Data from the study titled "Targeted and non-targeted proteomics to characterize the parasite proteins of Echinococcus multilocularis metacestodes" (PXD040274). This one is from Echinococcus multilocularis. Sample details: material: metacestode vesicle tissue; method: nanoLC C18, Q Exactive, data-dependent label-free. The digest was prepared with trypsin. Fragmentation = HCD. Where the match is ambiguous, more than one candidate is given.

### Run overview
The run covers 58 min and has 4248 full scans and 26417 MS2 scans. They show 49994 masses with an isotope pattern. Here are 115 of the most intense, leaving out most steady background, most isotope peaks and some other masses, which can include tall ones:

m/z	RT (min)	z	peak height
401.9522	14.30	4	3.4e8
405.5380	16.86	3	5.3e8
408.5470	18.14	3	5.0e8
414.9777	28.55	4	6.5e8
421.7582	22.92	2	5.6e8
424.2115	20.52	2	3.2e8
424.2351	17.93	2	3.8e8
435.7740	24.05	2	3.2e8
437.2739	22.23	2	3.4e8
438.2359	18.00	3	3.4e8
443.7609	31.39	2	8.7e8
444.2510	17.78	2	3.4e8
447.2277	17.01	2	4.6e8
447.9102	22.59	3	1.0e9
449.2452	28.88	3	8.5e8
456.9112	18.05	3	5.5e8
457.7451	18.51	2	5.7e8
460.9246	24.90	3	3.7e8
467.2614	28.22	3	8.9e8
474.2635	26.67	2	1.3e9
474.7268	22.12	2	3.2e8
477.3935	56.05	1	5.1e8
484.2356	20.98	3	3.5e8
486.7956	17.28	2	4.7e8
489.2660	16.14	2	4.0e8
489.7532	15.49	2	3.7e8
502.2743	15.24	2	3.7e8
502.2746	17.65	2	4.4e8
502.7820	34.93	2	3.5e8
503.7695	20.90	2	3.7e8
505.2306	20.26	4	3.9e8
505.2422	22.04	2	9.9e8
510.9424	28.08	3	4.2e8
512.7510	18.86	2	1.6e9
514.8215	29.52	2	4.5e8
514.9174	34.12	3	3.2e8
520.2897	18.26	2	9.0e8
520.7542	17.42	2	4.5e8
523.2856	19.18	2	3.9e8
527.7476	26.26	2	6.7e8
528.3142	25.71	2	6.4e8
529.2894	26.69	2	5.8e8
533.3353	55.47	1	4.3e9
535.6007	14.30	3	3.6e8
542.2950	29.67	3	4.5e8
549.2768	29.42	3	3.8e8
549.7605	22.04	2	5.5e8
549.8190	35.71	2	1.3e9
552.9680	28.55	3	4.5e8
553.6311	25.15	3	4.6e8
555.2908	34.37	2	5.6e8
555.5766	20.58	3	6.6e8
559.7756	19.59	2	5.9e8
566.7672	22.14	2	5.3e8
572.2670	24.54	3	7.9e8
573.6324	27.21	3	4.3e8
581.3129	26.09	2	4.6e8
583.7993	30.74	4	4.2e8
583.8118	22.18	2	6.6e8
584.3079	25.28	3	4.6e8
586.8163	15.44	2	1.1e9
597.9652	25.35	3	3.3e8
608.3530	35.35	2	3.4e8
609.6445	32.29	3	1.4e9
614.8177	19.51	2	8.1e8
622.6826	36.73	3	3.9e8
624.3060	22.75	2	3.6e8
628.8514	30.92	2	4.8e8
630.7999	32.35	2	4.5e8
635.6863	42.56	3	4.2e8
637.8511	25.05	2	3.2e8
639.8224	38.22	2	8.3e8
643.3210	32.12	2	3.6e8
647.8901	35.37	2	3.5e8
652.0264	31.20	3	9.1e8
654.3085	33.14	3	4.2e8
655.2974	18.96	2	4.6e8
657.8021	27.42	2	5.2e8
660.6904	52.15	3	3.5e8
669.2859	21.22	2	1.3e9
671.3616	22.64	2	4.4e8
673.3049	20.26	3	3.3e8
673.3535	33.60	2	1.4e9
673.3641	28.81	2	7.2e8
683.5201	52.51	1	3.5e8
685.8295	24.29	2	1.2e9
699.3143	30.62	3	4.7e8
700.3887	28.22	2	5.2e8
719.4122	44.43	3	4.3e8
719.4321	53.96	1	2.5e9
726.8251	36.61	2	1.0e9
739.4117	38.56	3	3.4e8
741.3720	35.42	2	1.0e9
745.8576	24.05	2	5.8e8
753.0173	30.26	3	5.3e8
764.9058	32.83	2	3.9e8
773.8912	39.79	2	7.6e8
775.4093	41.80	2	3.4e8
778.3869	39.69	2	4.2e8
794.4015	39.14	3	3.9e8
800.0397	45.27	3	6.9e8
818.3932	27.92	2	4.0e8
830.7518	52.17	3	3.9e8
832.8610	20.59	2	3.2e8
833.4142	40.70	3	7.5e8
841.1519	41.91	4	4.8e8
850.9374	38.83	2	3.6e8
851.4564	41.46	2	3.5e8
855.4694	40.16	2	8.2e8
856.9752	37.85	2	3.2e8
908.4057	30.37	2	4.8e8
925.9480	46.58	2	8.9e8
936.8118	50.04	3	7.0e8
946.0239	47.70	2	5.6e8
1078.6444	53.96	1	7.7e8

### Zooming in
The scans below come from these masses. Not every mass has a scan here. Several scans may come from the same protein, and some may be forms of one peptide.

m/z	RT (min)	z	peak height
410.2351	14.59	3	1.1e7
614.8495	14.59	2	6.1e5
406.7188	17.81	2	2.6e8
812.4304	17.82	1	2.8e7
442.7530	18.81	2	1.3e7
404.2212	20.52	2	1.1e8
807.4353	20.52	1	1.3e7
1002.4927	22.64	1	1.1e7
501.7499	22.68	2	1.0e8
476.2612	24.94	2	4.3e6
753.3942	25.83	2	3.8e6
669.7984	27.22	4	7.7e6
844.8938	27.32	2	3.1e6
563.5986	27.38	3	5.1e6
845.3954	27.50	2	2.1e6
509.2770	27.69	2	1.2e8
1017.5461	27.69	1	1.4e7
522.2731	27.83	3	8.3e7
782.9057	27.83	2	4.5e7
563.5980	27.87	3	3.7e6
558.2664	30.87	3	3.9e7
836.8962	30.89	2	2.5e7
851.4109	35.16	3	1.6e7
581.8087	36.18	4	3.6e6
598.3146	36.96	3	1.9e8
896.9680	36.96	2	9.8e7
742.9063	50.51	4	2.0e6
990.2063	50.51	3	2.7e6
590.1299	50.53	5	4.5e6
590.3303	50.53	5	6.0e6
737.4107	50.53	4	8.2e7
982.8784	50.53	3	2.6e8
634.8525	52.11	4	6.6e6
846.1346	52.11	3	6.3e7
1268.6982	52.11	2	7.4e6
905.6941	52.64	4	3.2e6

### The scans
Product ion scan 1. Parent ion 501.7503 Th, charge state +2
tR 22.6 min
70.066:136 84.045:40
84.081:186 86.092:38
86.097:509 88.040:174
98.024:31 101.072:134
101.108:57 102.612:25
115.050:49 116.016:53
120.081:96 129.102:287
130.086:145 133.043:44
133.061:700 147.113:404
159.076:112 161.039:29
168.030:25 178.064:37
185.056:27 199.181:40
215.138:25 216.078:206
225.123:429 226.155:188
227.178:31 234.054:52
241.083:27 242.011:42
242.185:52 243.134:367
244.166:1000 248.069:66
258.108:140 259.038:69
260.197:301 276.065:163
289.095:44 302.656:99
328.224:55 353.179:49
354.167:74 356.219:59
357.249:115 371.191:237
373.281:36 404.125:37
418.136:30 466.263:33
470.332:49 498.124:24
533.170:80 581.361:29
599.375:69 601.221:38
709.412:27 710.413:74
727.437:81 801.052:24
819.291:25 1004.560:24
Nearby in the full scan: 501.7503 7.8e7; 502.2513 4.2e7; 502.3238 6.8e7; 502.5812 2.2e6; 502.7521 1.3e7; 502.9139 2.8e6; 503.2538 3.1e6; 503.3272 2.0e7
Annotation: y1 (147.113); y2 (244.166); y3 (357.249); y4 (470.332); y5 (599.375); y6 (727.437); b2 (276.065); b3 (404.125); b4 (533.170); y1-H2O (129.102); y1-NH3 (130.086); y2-H2O (226.155); y5-H2O (581.361); y6-NH3 (710.413); a1 (88.040); a2 (248.069); int QEL-H2O (353.179); int ELL (356.219); int QEL (371.191); int C(cam)QE (418.136); Imm-P (70.066); Imm-E-H2O (84.045); Imm-K-NH3 (84.081); Imm-L/I (86.097); Imm-Q (101.072); Imm-K (101.108); Imm-C(cam) (133.043)
Top candidate: DC(cam)QELLPK, 0.99

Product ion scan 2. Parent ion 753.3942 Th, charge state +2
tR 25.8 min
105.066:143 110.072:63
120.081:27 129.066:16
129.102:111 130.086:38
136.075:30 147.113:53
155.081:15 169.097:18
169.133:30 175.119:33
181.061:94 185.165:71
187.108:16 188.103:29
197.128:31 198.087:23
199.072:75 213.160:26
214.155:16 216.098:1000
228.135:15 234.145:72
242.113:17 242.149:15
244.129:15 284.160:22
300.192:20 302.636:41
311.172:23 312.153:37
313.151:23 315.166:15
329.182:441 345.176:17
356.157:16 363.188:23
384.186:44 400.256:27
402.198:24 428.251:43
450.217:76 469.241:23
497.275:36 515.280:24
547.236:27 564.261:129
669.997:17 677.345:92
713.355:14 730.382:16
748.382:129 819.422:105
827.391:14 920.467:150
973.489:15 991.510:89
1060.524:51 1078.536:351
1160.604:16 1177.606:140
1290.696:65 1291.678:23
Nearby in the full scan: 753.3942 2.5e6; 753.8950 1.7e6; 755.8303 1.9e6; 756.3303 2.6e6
Annotation: y1 (147.113); y2 (234.145); y3 (363.188); y4 (450.217); y5 (564.261); y6 (677.345); y7 (748.382); y8 (819.422); y9 (920.467); y10 (991.510); y11 (1078.536); y12 (1177.606); y13 (1290.696); b2 (216.098); b3 (329.182); b4 (428.251); b5 (515.280); y1-H2O (129.102); y1-NH3 (130.086); y3-H2O (345.176); y5-NH3 (547.236); y10-H2O (973.489); y11-H2O (1060.524); b2-H2O (198.087); b2-NH3 (199.072); b3-H2O (311.172); b3-NH3 (312.153); b5-H2O (497.275); a2 (188.103); a4 (400.256); int VS-H2O (169.097); int LV-CO (185.165); int VS (187.108); int LV (213.160); int QL-CO (214.155); int LN (228.135); int QL (242.149); int ATA (244.129); int LVS (300.192); int LNS (315.166)
Top candidate: SQLVSATAALNSESK, 0.99

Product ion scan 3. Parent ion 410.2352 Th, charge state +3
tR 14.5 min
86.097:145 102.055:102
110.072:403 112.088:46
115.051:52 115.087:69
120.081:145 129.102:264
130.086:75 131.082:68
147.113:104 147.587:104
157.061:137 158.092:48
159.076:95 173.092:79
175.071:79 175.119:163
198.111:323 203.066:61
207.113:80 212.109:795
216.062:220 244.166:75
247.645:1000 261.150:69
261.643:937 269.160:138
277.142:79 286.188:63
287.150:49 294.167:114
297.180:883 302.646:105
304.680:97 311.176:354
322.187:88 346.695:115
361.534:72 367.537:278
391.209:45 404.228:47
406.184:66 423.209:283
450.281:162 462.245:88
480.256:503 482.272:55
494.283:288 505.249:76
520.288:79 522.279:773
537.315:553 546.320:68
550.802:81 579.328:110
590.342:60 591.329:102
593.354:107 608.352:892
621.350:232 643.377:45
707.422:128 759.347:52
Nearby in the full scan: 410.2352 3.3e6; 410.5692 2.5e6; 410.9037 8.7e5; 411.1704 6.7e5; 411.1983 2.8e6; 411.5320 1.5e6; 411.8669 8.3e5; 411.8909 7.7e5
Annotation: y1 (147.113); y3 (450.281); y4 (537.315); y4++ (269.160); y5 (608.352); y5++ (304.680); y6 (707.422); y9++ (546.320); b2 (294.167); b2++ (147.587); b3 (423.209); b3++ (212.109); b4 (522.279); b4++ (261.643); b5 (621.350); b5++ (311.176); b6++ (346.695); y1-H2O (129.102); y1-NH3 (130.086); y2-NH3 (286.188); y4-NH3 (520.288); y5-H2O (590.342); y5-NH3 (591.329); b2-NH3 (277.142); b3-NH3 (406.184); b4-NH3 (505.249); a4 (494.283); a5 (593.354); precursor-H2O+++ (404.228); int AS-CO (131.082); int AS (159.076); int SFR (391.209); int ASFR (462.245); Imm-E (102.055); Imm-H (110.072); Imm-R-NH3 (112.088); Imm-F (120.081)
Top candidate: HREVVASFRK, 0.99

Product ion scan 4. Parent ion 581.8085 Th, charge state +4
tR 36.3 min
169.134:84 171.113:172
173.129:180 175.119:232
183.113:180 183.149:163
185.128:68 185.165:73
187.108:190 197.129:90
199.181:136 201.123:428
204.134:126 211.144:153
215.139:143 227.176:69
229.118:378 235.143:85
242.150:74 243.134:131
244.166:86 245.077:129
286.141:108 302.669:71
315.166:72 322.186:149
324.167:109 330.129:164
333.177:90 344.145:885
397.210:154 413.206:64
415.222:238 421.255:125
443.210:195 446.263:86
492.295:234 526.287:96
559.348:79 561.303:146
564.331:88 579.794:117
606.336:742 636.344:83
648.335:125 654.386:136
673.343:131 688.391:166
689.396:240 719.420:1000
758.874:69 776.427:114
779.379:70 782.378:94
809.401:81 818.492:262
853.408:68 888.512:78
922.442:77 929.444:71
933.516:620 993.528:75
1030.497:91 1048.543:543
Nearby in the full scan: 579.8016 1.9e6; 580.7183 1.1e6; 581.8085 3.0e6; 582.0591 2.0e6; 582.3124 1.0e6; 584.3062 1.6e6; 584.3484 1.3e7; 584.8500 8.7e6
Annotation: y6 (689.396); y7 (776.427); y11++ (579.794); y12++ (636.344); b2 (201.123); b4 (413.206); b5 (526.287); b2-H2O (183.113); b16-H2O++ (809.401); a2 (173.129)
Top candidate: LSDPLIGLDELTSGHSPSTTRK, 0.85
Likely co-fragmented peptide: IDDVINAVRF/2 at m/z 581.32, with b2 (229.118); y2 (322.186); b3 (344.145); y3 (421.255); b4 (443.210); y4 (492.295); y5 (606.336); y6 (719.420); y7 (818.492); y8 (933.516); y9 (1048.543)

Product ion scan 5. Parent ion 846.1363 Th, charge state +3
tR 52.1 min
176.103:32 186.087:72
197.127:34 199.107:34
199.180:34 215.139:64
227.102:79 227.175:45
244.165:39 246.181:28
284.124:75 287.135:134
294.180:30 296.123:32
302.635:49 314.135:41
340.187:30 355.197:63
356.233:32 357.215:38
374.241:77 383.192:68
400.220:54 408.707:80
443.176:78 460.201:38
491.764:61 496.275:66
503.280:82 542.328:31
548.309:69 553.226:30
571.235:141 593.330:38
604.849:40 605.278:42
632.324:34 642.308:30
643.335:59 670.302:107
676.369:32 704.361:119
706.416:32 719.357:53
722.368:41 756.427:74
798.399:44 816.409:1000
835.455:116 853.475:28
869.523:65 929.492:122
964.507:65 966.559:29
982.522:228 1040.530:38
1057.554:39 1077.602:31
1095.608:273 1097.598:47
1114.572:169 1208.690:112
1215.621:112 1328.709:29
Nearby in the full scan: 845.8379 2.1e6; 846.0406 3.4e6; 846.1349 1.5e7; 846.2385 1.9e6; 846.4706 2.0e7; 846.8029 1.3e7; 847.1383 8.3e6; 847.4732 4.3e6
Annotation: y2 (246.181); y3 (374.241); y4 (503.280); y5 (632.324); y6 (719.357); y7 (816.409); y7++ (408.707); y8 (929.492); y9 (1057.554); y10 (1114.572); y11 (1215.621); y12 (1328.709); b2 (227.102); b3 (340.187); b7 (722.368); b8 (835.455); b9 (982.522); b10 (1095.608); b11 (1208.690); y3-NH3 (357.215); y7-H2O (798.399); y9-NH3 (1040.530); b7-H2O (704.361); b9-H2O (964.507); b10-H2O (1077.602); a2 (199.107); int GQ (186.087); int LT-H2O (197.127); int LL-CO (199.180); int LT (215.139); int LL (227.175); int PEG (284.124); int TGQ (287.135); int PSE-H2O (296.123); int PSE (314.135); int PEGV (383.192); int LTGQ (400.220); int PSEE (443.176); int PEGVL (496.275); int PSEEQ (571.235); int PLPEGV (593.330); int PSEEQV (670.302)
Top candidate: EPLPEGVLFLLLTGQIPSEEQVK, 0.99

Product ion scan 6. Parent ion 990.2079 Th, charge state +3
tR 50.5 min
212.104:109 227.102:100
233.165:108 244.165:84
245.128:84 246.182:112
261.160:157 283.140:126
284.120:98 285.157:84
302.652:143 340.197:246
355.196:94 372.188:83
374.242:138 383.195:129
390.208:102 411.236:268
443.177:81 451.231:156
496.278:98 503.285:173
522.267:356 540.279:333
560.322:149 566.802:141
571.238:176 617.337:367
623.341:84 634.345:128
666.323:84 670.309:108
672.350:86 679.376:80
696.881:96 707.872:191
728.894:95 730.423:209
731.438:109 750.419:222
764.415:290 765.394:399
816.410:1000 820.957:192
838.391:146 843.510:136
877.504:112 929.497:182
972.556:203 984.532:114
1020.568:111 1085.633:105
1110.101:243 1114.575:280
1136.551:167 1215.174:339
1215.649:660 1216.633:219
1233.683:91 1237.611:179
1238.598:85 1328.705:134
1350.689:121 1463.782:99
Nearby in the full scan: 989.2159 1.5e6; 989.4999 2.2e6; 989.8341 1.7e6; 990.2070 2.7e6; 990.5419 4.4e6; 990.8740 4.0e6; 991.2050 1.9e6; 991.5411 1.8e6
Against scan 5, this peptide measures about 432.21 Da heavier. Recurring here: scan 5's y2, y3, y4, y7, y8, y10 and y12.
Annotation: y2 (246.182); y3 (374.242); y4 (503.285); y7 (816.410); y8 (929.497); y10 (1114.575); y12 (1328.705); y20++ (1110.101); y22++ (1215.174); b4 (283.140); b5 (411.236); b6 (540.279); b8 (750.419); b13++ (634.345); b14++ (707.872); b15++ (764.415); b16++ (820.957); b17++ (877.504); b20++ (1020.568); b24++ (1233.683); b6-H2O (522.267); precursor-NH3+++ (984.532); int PGG (212.104); int EP (227.102); int LF-CO (233.165); int LF (261.160); int PGGK (340.197); int KEP (355.196); int GGKE (372.188); int PSEE (443.177); int PSEEQ (571.238); int PSEEQV (670.309)
Top candidate: APGGKEPLPEGVLFLLLTGQIPSEEQVK and a sodium ion in place of a proton (+21.982 Da), position not fixed by the fragments, 0.90

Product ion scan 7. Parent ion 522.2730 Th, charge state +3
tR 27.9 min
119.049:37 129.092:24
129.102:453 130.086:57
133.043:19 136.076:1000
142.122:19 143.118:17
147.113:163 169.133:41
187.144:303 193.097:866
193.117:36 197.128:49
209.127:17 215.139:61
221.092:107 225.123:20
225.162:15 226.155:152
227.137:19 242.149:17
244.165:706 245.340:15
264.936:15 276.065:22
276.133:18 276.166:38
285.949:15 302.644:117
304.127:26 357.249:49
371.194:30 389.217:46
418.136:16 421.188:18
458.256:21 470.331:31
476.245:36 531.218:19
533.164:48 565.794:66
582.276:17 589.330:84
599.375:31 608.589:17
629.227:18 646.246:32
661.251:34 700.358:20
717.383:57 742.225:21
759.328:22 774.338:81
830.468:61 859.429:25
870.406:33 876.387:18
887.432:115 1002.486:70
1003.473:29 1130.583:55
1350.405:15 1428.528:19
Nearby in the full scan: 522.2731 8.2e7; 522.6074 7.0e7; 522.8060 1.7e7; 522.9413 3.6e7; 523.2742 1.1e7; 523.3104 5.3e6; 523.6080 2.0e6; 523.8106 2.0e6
Compared with scan 1, the neutral mass is about 562.31 Da heavier. The peaks in common include scan 1's y1, y2, y3, y4 and y5.
Annotation: y1 (147.113); y2 (244.165); y3 (357.249); y4 (470.331); y5 (599.375); y8 (1002.486); y9 (1130.583); y9++ (565.794); b2 (221.092); y1-H2O (129.102); y1-NH3 (130.086); y2-H2O (226.155); y2-NH3 (227.137); b3-H2O (304.127); a2 (193.097); int TI-CO (187.144); int TI-H2O (197.128); int TI (215.139); int DC(cam) (276.065); int QEL (371.194); int C(cam)QE (418.136); int C(cam)QEL (531.218); int DC(cam)QE (533.164); Imm-C(cam) (133.043); Imm-Y (136.076)
Top candidate: GYTIKDC(cam)QELLPK, 0.99

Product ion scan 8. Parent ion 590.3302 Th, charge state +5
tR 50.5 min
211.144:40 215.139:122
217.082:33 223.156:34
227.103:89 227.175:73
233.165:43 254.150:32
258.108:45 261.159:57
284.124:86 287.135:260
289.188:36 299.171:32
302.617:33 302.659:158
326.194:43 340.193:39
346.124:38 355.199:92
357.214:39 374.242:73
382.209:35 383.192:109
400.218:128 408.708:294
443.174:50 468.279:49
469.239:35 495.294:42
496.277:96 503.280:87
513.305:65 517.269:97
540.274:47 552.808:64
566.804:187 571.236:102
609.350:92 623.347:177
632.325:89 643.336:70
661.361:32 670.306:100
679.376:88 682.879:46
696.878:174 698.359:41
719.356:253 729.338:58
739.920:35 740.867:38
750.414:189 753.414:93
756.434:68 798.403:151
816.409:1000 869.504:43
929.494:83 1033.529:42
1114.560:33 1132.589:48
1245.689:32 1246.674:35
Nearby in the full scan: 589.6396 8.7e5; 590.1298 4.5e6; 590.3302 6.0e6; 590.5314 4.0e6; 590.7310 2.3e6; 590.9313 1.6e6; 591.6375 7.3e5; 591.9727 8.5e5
Annotation: y3 (374.242); y4 (503.280); y5 (632.325); y6 (719.356); y7 (816.409); y7++ (408.708); y8 (929.494); b6 (540.274); b8 (750.414); b11 (1033.529); b11++ (517.269); b12 (1132.589); b12++ (566.804); b13 (1245.689); b13++ (623.347); b14++ (696.878); b15++ (753.414); y3-NH3 (357.214); y7-H2O (798.403); int PL (211.144); int LT (215.139); int SE (217.082); int EP (227.103); int LL (227.175); int LF-CO (233.165); int EQ (258.108); int LF (261.159); int PEG (284.124); int TGQ (287.135); int GQI (299.171); int SEE (346.124); int KEP (355.199); int PEGV (383.192); int LTGQ (400.218); int PSEE (443.174); int KEPL (468.279); int PGGKE (469.239); int PEGVL (496.277); int PSEEQ (571.236); int PSEEQV (670.306)
Top candidate: APGGKEPLPEGVLFLLLTGQIPSEEQVK as its M+1 isotope, 0.99

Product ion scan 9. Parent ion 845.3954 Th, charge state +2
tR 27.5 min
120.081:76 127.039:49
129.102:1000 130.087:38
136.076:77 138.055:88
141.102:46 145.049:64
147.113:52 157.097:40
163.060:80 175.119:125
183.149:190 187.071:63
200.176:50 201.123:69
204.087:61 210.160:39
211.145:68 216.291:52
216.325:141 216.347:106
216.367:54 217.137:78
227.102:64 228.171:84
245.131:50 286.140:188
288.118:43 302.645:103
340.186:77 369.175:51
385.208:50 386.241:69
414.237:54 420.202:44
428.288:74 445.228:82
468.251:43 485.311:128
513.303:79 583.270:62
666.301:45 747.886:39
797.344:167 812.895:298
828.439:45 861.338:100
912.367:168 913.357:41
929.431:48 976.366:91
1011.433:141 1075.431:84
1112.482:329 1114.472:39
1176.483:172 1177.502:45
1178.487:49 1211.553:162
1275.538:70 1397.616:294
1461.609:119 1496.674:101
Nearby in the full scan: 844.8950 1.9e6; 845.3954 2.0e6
Annotation: y1 (175.119); y4 (420.202); y5 (583.270); y7 (861.338); y8 (976.366); y9 (1075.431); y10 (1176.483); y11 (1275.538); y13 (1461.609); b2 (228.171); b4 (414.237); b5 (513.303); b8 (828.439); y6-CH4SO (666.301); y7-CH4SO (797.344); y8-CH4SO (912.367); y9-CH4SO (1011.433); y10-CH4SO (1112.482); y11-CH4SO (1211.553); y13-CH4SO (1397.616); b2-H2O (210.160); b2-NH3 (211.145); b14-H2O (1496.674); a2 (200.176); a4 (386.241); a5 (485.311); precursor-CH4SO++ (812.895); int VGE (286.140); int VGEV (385.208); Imm-Y (136.076)
Top candidate: KVGEVTVDMM(ox)YGGMR as its M+1 isotope, 0.50; or KVGEVTVDM(ox)MYGGMR as its M+1 isotope, 0.45
The fragments leave the site open.

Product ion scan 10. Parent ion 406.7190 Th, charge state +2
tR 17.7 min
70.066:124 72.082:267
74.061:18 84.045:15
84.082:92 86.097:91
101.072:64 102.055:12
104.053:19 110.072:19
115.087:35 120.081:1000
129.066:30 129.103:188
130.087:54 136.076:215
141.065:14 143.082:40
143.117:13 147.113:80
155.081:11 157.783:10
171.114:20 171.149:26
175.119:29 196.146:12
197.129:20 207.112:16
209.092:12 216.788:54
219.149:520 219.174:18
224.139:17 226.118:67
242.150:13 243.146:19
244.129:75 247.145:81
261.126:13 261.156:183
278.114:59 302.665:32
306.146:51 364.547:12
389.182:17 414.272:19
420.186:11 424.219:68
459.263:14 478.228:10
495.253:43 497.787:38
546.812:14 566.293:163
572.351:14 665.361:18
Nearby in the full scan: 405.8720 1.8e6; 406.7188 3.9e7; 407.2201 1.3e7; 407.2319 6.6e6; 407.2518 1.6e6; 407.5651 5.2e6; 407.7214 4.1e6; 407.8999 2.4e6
Annotation: y1 (147.113); y2 (261.156); y3 (424.219); y4 (495.253); y5 (566.293); y6 (665.361); b2 (247.145); y1-H2O (129.103); y1-NH3 (130.087); y2-H2O (243.146); y2-NH3 (244.129); y4-NH3 (478.228); a2 (219.149); int AA-CO (115.087); int AA (143.082); int VA-CO (143.117); int VA (171.114); int VAA (242.150); int YN (278.114); int AAY (306.146); int AAYN (420.186); Imm-V (72.082); Imm-K-NH3 (84.082); Imm-F (120.081); Imm-Y (136.076)
Top candidate: FVAAYNK, 0.99

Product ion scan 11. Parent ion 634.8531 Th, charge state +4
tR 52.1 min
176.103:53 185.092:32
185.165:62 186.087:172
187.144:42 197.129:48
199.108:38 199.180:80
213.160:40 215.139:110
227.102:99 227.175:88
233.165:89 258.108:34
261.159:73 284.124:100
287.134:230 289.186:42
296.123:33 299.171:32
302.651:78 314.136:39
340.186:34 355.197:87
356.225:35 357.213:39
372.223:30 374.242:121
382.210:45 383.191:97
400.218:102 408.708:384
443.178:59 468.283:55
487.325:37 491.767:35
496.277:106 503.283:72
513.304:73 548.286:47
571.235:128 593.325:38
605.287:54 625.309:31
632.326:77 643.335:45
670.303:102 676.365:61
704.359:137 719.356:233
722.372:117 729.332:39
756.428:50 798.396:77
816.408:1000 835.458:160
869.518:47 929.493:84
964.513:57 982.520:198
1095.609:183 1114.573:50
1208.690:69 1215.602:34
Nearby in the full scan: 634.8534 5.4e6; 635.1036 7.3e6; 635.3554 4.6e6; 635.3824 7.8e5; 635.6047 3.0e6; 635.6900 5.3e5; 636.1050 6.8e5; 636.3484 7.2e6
The same neutral mass as scan 5, at another charge and at about the same time. Recurring here: that scan's y3, y4, y5, y6, y7, y7++, y8 and y10.
Annotation: y3 (374.242); y4 (503.283); y5 (632.326); y6 (719.356); y7 (816.408); y7++ (408.708); y8 (929.493); y10 (1114.573); b2 (227.102); b3 (340.186); b7 (722.372); b8 (835.458); b9 (982.520); b10 (1095.609); b11 (1208.690); y3-NH3 (357.213); y7-H2O (798.396); b6-H2O (605.287); b7-H2O (704.359); b9-H2O (964.513); a2 (199.108); int PS (185.092); int VL-CO (185.165); int GQ (186.087); int LT-CO (187.144); int LT-H2O (197.129); int LL-CO (199.180); int VL (213.160); int LT (215.139); int LL (227.175); int LF-CO (233.165); int EQ (258.108); int LF (261.159); int PEG (284.124); int TGQ (287.134); int PSE-H2O (296.123); int GQI (299.171); int PSE (314.136); int PEGV (383.191); int LTGQ (400.218); int PSEE (443.178); int LFLL (487.325); int PEGVL (496.277); int PSEEQ (571.235); int PLPEGV (593.325); int PSEEQV (670.303)
Top candidate: EPLPEGVLFLLLTGQIPSEEQVK, 0.99

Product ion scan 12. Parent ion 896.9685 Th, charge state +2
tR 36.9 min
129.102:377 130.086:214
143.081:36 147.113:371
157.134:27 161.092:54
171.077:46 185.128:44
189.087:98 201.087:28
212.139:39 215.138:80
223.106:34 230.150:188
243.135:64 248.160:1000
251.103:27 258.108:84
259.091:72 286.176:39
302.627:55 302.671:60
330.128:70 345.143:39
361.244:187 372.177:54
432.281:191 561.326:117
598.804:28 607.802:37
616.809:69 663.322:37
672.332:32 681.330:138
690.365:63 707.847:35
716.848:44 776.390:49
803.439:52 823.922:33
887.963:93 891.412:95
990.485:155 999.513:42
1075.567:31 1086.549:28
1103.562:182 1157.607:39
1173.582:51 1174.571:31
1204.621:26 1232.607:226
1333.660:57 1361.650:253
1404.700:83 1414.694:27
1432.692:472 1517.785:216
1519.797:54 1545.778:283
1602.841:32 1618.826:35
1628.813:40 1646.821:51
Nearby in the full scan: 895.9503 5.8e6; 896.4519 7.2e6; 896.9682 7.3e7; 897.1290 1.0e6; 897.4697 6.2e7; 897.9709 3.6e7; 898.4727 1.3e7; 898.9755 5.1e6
Annotation: y1 (147.113); y2 (248.160); y3 (361.244); y4 (432.281); y5 (561.326); y6 (690.365); b2 (189.087); b8 (776.390); b9 (891.412); b10 (990.485); b11 (1103.562); b12 (1232.607); b12++ (616.809); b13 (1361.650); b13++ (681.330); b14 (1432.692); b14++ (716.848); b15 (1545.778); b16 (1646.821); b16++ (823.922); y1-H2O (129.102); y1-NH3 (130.086); y2-H2O (230.150); b2-H2O (171.077); b3-H2O (258.108); b4-H2O (345.143); b11-NH3 (1086.549); b12-H2O++ (607.802); b13-H2O++ (672.332); b14-H2O++ (707.847); b16-H2O (1628.813); a2 (161.092); a11 (1075.567); a12 (1204.621); a13 (1333.660); a14 (1404.700); a15 (1517.785); a16 (1618.826); precursor-H2O++ (887.963); int AI-CO (157.134); int AI (185.128); int EA (201.087); int IT (215.138); int LE (243.135); int EE (259.091); int AIT (286.176); int EEA (330.128); int LEE (372.177)
Top candidate: STSSGSLRDVLEEAITK, 0.99

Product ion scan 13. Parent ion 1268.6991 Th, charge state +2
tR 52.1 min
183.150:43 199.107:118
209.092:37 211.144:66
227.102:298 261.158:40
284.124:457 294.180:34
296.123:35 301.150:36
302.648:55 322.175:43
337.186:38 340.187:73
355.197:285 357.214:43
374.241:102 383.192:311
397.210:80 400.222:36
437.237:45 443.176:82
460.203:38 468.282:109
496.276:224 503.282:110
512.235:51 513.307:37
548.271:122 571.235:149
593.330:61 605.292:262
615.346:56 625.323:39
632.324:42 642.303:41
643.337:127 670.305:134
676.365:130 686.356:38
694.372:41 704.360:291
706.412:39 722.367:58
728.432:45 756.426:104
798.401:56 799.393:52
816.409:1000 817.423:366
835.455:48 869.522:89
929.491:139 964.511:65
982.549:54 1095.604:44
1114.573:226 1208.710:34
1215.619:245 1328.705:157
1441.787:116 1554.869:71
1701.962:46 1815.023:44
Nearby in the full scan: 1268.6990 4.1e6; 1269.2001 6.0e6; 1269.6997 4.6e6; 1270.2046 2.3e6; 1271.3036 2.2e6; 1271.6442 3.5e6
Same neutral mass as scan 11, at another charge and at about the same time. The peaks in common include that scan's b8, b10, y3, y4, y5, y7, y8 and y10.
Annotation: y3 (374.241); y4 (503.282); y5 (632.324); y7 (816.409); y8 (929.491); y10 (1114.573); y11 (1215.619); y12 (1328.705); y13 (1441.787); y14 (1554.869); y16 (1815.023); b2 (227.102); b3 (340.187); b4 (437.237); b7 (722.367); b8 (835.455); b10 (1095.604); y3-NH3 (357.214); y7-H2O (798.401); b2-H2O (209.092); b3-H2O (322.175); b5-H2O (548.271); b6-H2O (605.292); b7-H2O (704.360); b9-H2O (964.511); a2 (199.107); a7 (694.372); int PL-CO (183.150); int PL (211.144); int LF (261.158); int PEG (284.124); int PEGV (383.192); int LPEG (397.210); int PSEE (443.176); int PEGVL (496.276); int PSEEQ (571.235); int PLPEGV (593.330); int PSEEQV (670.305)
Top candidate: EPLPEGVLFLLLTGQIPSEEQVK, 0.99

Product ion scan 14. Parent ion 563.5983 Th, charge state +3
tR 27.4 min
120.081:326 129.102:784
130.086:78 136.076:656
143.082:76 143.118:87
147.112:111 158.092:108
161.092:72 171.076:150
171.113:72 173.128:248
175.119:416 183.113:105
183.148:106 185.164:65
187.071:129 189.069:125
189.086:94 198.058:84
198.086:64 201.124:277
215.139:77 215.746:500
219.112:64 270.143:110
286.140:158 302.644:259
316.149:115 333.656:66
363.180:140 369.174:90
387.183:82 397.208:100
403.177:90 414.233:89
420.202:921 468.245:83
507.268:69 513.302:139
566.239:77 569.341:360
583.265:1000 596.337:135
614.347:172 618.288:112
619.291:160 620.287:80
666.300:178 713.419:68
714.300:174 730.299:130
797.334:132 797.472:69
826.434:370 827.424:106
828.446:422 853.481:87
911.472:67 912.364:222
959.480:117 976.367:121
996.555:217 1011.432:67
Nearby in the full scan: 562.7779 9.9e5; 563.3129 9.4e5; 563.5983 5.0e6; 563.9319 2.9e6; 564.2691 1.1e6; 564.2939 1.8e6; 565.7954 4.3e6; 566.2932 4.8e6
Annotation: y1 (175.119); y3 (363.180); y4 (420.202); y5 (583.265); y6 (730.299); y8 (976.367); b4 (414.233); b5 (513.302); b6 (614.347); b7 (713.419); b8 (828.446); b9 (959.480); y1-NH3 (158.092); y4-NH3 (403.177); y5-NH3 (566.239); y6-CH4SO (666.300); y8-CH4SO (912.364); y9-CH4SO (1011.432); b4-NH3 (397.208); b6-H2O (596.337); int VT-CO (173.128); int VT-H2O (183.113); int GE (187.071); int GM (189.069); int VT (201.124); int VGE (286.140); int TVD (316.149); Imm-Y (136.076)
Top candidate: KVGEVTVDMM(ox)YGGMR, 0.85; or KVGEVTVDM(ox)MYGGMR, 0.10
The fragments leave the site open.

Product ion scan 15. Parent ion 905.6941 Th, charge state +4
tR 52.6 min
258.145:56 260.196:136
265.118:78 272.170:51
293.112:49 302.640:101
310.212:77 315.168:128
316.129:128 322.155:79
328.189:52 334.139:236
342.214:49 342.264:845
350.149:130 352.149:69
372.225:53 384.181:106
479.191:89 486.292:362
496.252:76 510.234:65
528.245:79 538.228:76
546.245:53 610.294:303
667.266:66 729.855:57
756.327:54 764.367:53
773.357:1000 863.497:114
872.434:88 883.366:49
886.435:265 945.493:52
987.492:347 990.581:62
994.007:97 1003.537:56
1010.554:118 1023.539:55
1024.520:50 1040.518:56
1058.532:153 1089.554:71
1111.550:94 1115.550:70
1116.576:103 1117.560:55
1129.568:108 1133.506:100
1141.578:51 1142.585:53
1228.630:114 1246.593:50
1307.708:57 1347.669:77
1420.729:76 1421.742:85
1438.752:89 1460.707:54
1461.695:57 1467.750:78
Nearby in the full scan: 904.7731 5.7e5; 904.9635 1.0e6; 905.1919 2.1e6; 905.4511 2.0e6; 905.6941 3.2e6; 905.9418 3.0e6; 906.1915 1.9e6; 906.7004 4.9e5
Annotation: y4 (496.252); y5 (610.294); y6 (773.357); y7 (886.435); y8 (987.492); y9 (1058.532); y10 (1129.568); y11 (1228.630); y13 (1438.752); y28+++ (1089.554); b3 (352.149); b4 (538.228); b5 (667.266); y6-NH3 (756.327); y9-H2O (1040.518); y10-H2O (1111.550); y13-NH3 (1421.742); y26-NH3++ (1467.750); b3-H2O (334.139); b7-H2O (883.366); a4 (510.234); int TY (265.118); int EY (293.112); int PIV (310.212); int WE (316.129); int YW-CO (322.155); int YW (350.149); int YWE (479.191)
Top candidate: STYWEYAYEDSMDLIAKLPIVAATIYNSSFR as its M+2 isotope, 0.90

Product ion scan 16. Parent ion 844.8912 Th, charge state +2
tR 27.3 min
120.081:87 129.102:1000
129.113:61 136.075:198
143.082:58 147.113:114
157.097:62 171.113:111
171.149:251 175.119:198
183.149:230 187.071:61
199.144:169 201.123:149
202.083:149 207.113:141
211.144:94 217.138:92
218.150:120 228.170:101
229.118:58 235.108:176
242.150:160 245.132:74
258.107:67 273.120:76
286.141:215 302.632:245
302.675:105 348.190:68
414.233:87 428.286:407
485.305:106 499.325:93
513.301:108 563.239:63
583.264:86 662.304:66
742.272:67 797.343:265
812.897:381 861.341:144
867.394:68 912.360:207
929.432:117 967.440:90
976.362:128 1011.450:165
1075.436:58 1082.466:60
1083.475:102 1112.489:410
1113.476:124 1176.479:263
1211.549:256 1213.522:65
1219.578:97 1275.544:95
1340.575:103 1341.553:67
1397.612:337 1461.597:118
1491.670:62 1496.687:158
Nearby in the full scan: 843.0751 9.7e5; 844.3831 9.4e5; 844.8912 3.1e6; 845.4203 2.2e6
Same neutral mass as scan 14, in a different charge state and at about the same time. The peaks in common include scan 14's b4, b5, y1, y5 and y8.
Annotation: y1 (175.119); y5 (583.264); y7 (861.341); y8 (976.362); y9 (1075.436); y10 (1176.479); y11 (1275.544); y13 (1461.597); b2 (228.170); b4 (414.233); b5 (513.301); y7-CH4SO (797.343); y10-CH4SO (1112.489); y11-CH4SO (1211.549); y13-CH4SO (1397.612); y14-CH4SO (1496.687); b2-NH3 (211.144); a5 (485.305); precursor-CH4SO++ (812.897); Imm-R (129.113); Imm-Y (136.075)
Top candidate: KVGEVTVDMM(ox)YGGMR, 0.55; or KVGEVTVDM(ox)MYGGMR, 0.40
The fragments leave the site open.

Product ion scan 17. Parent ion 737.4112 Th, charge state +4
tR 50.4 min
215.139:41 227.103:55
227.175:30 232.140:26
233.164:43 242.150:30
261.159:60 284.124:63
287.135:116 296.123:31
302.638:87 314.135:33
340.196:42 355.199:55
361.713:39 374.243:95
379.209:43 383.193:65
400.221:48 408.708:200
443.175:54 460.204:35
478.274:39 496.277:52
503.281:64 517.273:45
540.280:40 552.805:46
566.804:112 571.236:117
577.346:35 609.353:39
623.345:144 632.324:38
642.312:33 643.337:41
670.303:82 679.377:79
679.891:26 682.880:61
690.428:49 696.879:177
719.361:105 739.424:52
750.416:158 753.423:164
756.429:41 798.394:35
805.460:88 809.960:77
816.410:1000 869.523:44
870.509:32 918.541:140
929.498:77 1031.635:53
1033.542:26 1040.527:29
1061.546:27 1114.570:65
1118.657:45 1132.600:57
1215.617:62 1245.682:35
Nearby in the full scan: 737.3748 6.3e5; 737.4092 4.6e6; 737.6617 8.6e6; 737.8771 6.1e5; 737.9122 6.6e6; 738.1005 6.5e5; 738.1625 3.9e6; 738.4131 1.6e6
Against scan 6, this peptide measures about 21.99 Da lighter. Recurring here: that scan's b6, b8, y3, y4, y7, y8 and y10. Shifted by that mass, divided by the ion's charge: scan 6's b13++ to 623.345, b14++ to 696.879, b15++ to 753.423, b16++ to 809.960.
Annotation: y3 (374.243); y4 (503.281); y5 (632.324); y6 (719.361); y7 (816.410); y7++ (408.708); y8 (929.498); y10 (1114.570); y11 (1215.617); b6 (540.280); b8 (750.416); b11 (1033.542); b11++ (517.273); b12 (1132.600); b12++ (566.804); b13 (1245.682); b13++ (623.345); b14++ (696.879); b15++ (753.423); b16++ (809.960); y7-H2O (798.394); y9-NH3 (1040.527); int LT (215.139); int EP (227.103); int LL (227.175); int LF-CO (233.164); int QI (242.150); int LF (261.159); int PEG (284.124); int TGQ (287.135); int PSE-H2O (296.123); int PSE (314.135); int PGGK (340.196); int KEP (355.199); int PEGV (383.193); int LTGQ (400.221); int PSEE (443.175); int PEGVL (496.277); int PSEEQ (571.236); int PSEEQV (670.303)
Top candidate: APGGKEPLPEGVLFLLLTGQIPSEEQVK, 0.99

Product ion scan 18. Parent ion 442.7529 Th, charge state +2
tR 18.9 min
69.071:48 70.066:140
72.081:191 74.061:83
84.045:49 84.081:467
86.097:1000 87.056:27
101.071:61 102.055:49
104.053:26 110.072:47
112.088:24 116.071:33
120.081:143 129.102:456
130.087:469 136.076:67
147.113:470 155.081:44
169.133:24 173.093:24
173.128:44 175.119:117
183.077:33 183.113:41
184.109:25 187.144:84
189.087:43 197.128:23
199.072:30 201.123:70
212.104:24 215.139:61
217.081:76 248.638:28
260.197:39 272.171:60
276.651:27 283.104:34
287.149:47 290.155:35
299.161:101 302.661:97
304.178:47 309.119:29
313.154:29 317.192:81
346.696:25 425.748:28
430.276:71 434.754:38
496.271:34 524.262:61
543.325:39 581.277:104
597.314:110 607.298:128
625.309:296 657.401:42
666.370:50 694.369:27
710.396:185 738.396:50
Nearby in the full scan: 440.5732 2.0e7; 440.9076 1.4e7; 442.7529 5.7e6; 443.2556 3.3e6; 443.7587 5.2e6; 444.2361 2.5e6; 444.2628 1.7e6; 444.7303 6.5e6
Annotation: y1 (147.113); y2 (260.197); b2 (304.178); b4 (524.262); b5 (625.309); b6 (738.396); y1-H2O (129.102); y1-NH3 (130.087); b2-NH3 (287.149); b5-H2O (607.298); a4 (496.271); a5 (597.314); a6 (710.396); int TI-CO (187.144); int TI-H2O (197.128); int TI (215.139); Imm-T (74.061); Imm-K-NH3 (84.081); Imm-L/I (86.097); Imm-R-NH3 (112.088); Imm-F (120.081); Imm-Y (136.076)
Top candidate: FRGYTIK, 0.95

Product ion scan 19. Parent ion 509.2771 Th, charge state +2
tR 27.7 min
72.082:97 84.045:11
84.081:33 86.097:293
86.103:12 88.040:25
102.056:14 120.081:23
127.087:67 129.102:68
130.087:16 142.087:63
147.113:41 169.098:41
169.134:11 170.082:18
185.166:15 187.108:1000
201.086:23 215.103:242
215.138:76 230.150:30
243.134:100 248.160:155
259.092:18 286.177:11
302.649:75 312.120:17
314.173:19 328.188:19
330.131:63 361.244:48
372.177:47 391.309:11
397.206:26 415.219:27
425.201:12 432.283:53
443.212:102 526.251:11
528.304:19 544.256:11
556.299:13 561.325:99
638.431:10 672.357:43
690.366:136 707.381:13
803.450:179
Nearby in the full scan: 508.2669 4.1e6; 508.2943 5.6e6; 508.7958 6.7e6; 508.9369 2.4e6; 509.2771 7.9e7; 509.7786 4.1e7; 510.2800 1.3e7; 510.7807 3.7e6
Compared with scan 12, the neutral mass is about 775.38 Da lighter. Shared peaks include scan 12's y1, y2, y3, y4, y5 and y6. Shifted by that mass: that scan's b10 to 215.103 (b2 here), b11 to 328.188 (b3 here).
Annotation: y1 (147.113); y2 (248.160); y3 (361.244); y4 (432.283); y5 (561.325); y6 (690.366); y7 (803.450); b2 (215.103); b3 (328.188); y1-H2O (129.102); y1-NH3 (130.087); y2-H2O (230.150); y6-H2O (672.357); a1 (88.040); a2 (187.108); int EA (201.086); int IT (215.138); int LE (243.134); int EE (259.092); int AIT (286.177); int EEA-H2O (312.120); int EAI (314.173); int EEA (330.131); int LEE (372.177); int EAIT (415.219); int LEEA (443.212); Imm-V (72.082); Imm-E-H2O (84.045); Imm-K-NH3 (84.081); Imm-L/I (86.097); Imm-E (102.056)
Top candidate: DVLEEAITK, 0.99

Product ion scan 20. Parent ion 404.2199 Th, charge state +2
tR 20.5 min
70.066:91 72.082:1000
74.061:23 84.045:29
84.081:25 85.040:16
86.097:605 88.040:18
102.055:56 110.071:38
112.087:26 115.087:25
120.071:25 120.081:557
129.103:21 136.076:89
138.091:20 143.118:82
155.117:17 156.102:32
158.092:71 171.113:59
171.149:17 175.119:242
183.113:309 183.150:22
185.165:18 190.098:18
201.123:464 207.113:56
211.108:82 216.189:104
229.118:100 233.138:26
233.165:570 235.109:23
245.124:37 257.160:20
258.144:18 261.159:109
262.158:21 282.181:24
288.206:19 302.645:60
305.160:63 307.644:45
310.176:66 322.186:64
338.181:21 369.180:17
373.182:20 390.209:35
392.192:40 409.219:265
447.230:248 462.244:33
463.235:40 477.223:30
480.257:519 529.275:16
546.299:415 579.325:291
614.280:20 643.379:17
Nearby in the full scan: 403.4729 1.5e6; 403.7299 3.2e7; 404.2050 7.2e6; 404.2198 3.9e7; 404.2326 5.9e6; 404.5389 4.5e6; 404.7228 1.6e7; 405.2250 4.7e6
Annotation: y1 (175.119); y2 (322.186); y3 (409.219); y4 (480.257); y5 (579.325); b2 (229.118); y1-NH3 (158.092); y2-NH3 (305.160); y3-NH3 (392.192); y4-H2O (462.244); y4-NH3 (463.235); b2-H2O (211.108); b3-H2O (310.176); a1 (102.055); a2 (201.123); int VA-CO (143.118); int VA (171.113); int SF-CO (207.113); int SF (235.109); int VAS (258.144); Imm-V (72.082); Imm-E-H2O (84.045); Imm-R-NH3 (112.087); Imm-F (120.081)
Top candidate: EVVASFR, 0.98

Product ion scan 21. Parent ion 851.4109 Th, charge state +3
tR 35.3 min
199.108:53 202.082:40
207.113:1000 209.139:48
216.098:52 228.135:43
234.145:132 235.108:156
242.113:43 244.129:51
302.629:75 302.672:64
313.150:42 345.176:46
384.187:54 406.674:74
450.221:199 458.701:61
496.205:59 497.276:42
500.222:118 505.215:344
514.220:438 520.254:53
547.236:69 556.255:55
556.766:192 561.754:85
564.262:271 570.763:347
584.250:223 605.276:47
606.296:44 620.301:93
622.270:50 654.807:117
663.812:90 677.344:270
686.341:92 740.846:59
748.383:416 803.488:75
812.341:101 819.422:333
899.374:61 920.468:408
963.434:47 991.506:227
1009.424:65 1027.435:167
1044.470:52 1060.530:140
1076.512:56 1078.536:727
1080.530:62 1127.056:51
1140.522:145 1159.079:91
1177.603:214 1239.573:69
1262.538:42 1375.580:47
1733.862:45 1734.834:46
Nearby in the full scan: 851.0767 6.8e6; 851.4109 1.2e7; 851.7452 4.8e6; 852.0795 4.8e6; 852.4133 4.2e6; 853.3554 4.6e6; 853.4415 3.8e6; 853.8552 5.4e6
Annotation: y2 (234.145); y4 (450.221); y5 (564.262); y6 (677.344); y7 (748.383); y8 (819.422); y9 (920.468); y10 (991.506); y11 (1078.536); y12 (1177.603); y17 (1733.862); b2 (235.108); y3-H2O (345.176); y5-NH3 (547.236); y11-H2O (1060.530); b11-H2O++ (622.270); a2 (207.113); int PT (199.108); int NS (202.082); int SQ (216.098); int LN (228.135); int ATA (244.129); int PTTM(ox)H (584.250)
Top candidate: SFPTTM(ox)HPMSQLVSATAALNSESK as its M+1 isotope, 0.65; or SFPTTMHPM(ox)SQLVSATAALNSESK as its M+1 isotope, 0.30
The fragments leave the site open.

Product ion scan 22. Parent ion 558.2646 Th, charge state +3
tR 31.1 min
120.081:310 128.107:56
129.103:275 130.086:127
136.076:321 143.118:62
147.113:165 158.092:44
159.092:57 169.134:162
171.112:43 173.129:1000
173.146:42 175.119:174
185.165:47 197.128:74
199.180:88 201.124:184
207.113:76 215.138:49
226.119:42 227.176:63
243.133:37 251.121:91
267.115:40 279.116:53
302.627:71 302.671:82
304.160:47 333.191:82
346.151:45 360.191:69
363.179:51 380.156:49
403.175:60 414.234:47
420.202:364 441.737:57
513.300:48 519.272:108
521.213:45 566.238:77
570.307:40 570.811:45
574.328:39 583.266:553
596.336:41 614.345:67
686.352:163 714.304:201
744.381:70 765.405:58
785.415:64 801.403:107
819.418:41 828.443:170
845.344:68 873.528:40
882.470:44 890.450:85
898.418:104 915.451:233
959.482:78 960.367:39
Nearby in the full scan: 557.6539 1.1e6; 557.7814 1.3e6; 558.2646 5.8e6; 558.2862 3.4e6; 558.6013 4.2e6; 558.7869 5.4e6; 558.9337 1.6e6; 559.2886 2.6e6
Compared with scan 14, the neutral mass is about 16.00 Da lighter. Recurring here: that scan's b5, b6, b8, b9, y1, y3, y4 and y5. Shifted by that mass: scan 14's y6 to 714.304, y8 to 960.367.
Annotation: y1 (175.119); y3 (363.179); y4 (420.202); y5 (583.266); y6 (714.304); y7 (845.344); y8 (960.367); b4 (414.234); b5 (513.300); b6 (614.345); b8 (828.443); b9 (959.482); y1-NH3 (158.092); y3-NH3 (346.151); y4-NH3 (403.175); y5-NH3 (566.238); y9-H2O++ (521.213); b6-H2O (596.336); Imm-Y (136.076)
Top candidate: KVGEVTVDMMYGGMR, 0.99

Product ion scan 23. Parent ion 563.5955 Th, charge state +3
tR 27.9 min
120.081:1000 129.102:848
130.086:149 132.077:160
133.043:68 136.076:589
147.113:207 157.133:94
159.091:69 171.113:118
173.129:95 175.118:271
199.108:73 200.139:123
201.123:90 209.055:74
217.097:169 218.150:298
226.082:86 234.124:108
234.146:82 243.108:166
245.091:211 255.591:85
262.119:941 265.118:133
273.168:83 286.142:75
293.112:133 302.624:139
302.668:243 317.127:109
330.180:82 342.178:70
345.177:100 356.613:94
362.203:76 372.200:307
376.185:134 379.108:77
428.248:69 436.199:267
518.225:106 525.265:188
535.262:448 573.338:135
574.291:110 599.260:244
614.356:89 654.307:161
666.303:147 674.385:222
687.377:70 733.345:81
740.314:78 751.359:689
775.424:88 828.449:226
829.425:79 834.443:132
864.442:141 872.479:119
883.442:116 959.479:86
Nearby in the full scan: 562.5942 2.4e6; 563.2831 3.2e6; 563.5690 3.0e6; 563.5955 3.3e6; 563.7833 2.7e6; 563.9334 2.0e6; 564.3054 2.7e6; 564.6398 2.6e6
Same precursor as scan 14 and at about the same time. A modification may sit on another residue here, which would move the fragments between the two sites. The peaks in common include scan 14's b6, b8, b9 and y1.
Annotation: y1 (175.118); y4 (436.199); y5 (599.260); b6 (614.356); b8 (828.449); b9 (959.479); y4-CH4SO (372.200); y5-CH4SO (535.262); y6-CH4SO (666.303); b4-NH3++ (199.108); Imm-Y (136.076)
Top candidate: KVGEVTVDMMYGGM(ox)R, 0.90

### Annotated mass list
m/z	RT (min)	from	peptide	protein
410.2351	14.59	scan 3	HREVVASFRK	Citrate synthase (A0A068YK77)
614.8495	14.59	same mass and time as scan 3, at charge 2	HREVVASFRK	Citrate synthase (A0A068YK77)
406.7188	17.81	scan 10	FVAAYNK	Citrate synthase (A0A068YK77)
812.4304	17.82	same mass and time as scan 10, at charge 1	FVAAYNK	Citrate synthase (A0A068YK77)
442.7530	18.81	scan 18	FRGYTIK	Citrate synthase (A0A068YK77)
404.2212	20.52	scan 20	EVVASFR	Citrate synthase (A0A068YK77)
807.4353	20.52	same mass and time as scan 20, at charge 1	EVVASFR	Citrate synthase (A0A068YK77)
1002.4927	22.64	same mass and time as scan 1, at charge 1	DC(cam)QELLPK	Citrate synthase (A0A068YK77)
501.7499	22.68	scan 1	DC(cam)QELLPK	Citrate synthase (A0A068YK77)
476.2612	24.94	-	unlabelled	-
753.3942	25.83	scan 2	SQLVSATAALNSESK	Citrate synthase (A0A068YK77)
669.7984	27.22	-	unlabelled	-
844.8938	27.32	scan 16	KVGEVTVDMM(ox)YGGMR (site uncertain)	Citrate synthase (A0A068YK77)
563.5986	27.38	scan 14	KVGEVTVDMM(ox)YGGMR (site uncertain)	Citrate synthase (A0A068YK77)
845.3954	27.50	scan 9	KVGEVTVDMM(ox)YGGMR as its M+1 isotope (site uncertain)	Citrate synthase (A0A068YK77)
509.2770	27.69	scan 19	DVLEEAITK	Citrate synthase (A0A068YK77)
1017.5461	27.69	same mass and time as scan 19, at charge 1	DVLEEAITK	Citrate synthase (A0A068YK77)
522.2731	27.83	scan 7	GYTIKDC(cam)QELLPK	Citrate synthase (A0A068YK77)
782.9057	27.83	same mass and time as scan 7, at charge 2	GYTIKDC(cam)QELLPK	Citrate synthase (A0A068YK77)
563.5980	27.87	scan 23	KVGEVTVDMMYGGM(ox)R	Citrate synthase (A0A068YK77)
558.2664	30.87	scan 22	KVGEVTVDMMYGGMR	Citrate synthase (A0A068YK77)
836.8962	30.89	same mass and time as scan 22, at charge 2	KVGEVTVDMMYGGMR	Citrate synthase (A0A068YK77)
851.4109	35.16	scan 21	SFPTTM(ox)HPMSQLVSATAALNSESK as its M+1 isotope (site uncertain)	Citrate synthase (A0A068YK77)
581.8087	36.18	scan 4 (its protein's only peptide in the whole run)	LSDPLIGLDELTSGHSPSTTRK	Reticulocalbin-3 (A0A087W263) (rests on one peptide)
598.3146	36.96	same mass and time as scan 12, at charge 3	STSSGSLRDVLEEAITK	Citrate synthase (A0A068YK77)
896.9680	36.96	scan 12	STSSGSLRDVLEEAITK	Citrate synthase (A0A068YK77)
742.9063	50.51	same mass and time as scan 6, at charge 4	APGGKEPLPEGVLFLLLTGQIPSEEQVK, carrying a sodium ion in place of a proton (+21.982 Da) at an undetermined site	Citrate synthase (A0A068YK77)
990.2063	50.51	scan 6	APGGKEPLPEGVLFLLLTGQIPSEEQVK, carrying a sodium ion in place of a proton (+21.982 Da) at an undetermined site	Citrate synthase (A0A068YK77)
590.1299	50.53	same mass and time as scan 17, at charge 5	APGGKEPLPEGVLFLLLTGQIPSEEQVK	Citrate synthase (A0A068YK77)
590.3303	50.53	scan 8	APGGKEPLPEGVLFLLLTGQIPSEEQVK as its M+1 isotope	Citrate synthase (A0A068YK77)
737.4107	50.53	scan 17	APGGKEPLPEGVLFLLLTGQIPSEEQVK	Citrate synthase (A0A068YK77)
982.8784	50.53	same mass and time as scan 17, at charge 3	APGGKEPLPEGVLFLLLTGQIPSEEQVK	Citrate synthase (A0A068YK77)
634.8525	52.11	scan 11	EPLPEGVLFLLLTGQIPSEEQVK	Citrate synthase (A0A068YK77)
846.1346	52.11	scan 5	EPLPEGVLFLLLTGQIPSEEQVK	Citrate synthase (A0A068YK77)
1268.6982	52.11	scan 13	EPLPEGVLFLLLTGQIPSEEQVK	Citrate synthase (A0A068YK77)
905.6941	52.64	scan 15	STYWEYAYEDSMDLIAKLPIVAATIYNSSFR as its M+2 isotope	Citrate synthase (A0A068YK77)

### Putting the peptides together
- Scans 1, 2, 3, 5, 6, 7, 8, 9, 10, 11, 12, 13, 14, 15, 16, 17, 18, 19, 20, 21, 22 and 23: 14 peptides of Citrate synthase (EmuJ_001028500, A0A068YK77). These scans cover residues 28-54, 60-74, 94-136, 158-188 and 193-223 of its 465 residues.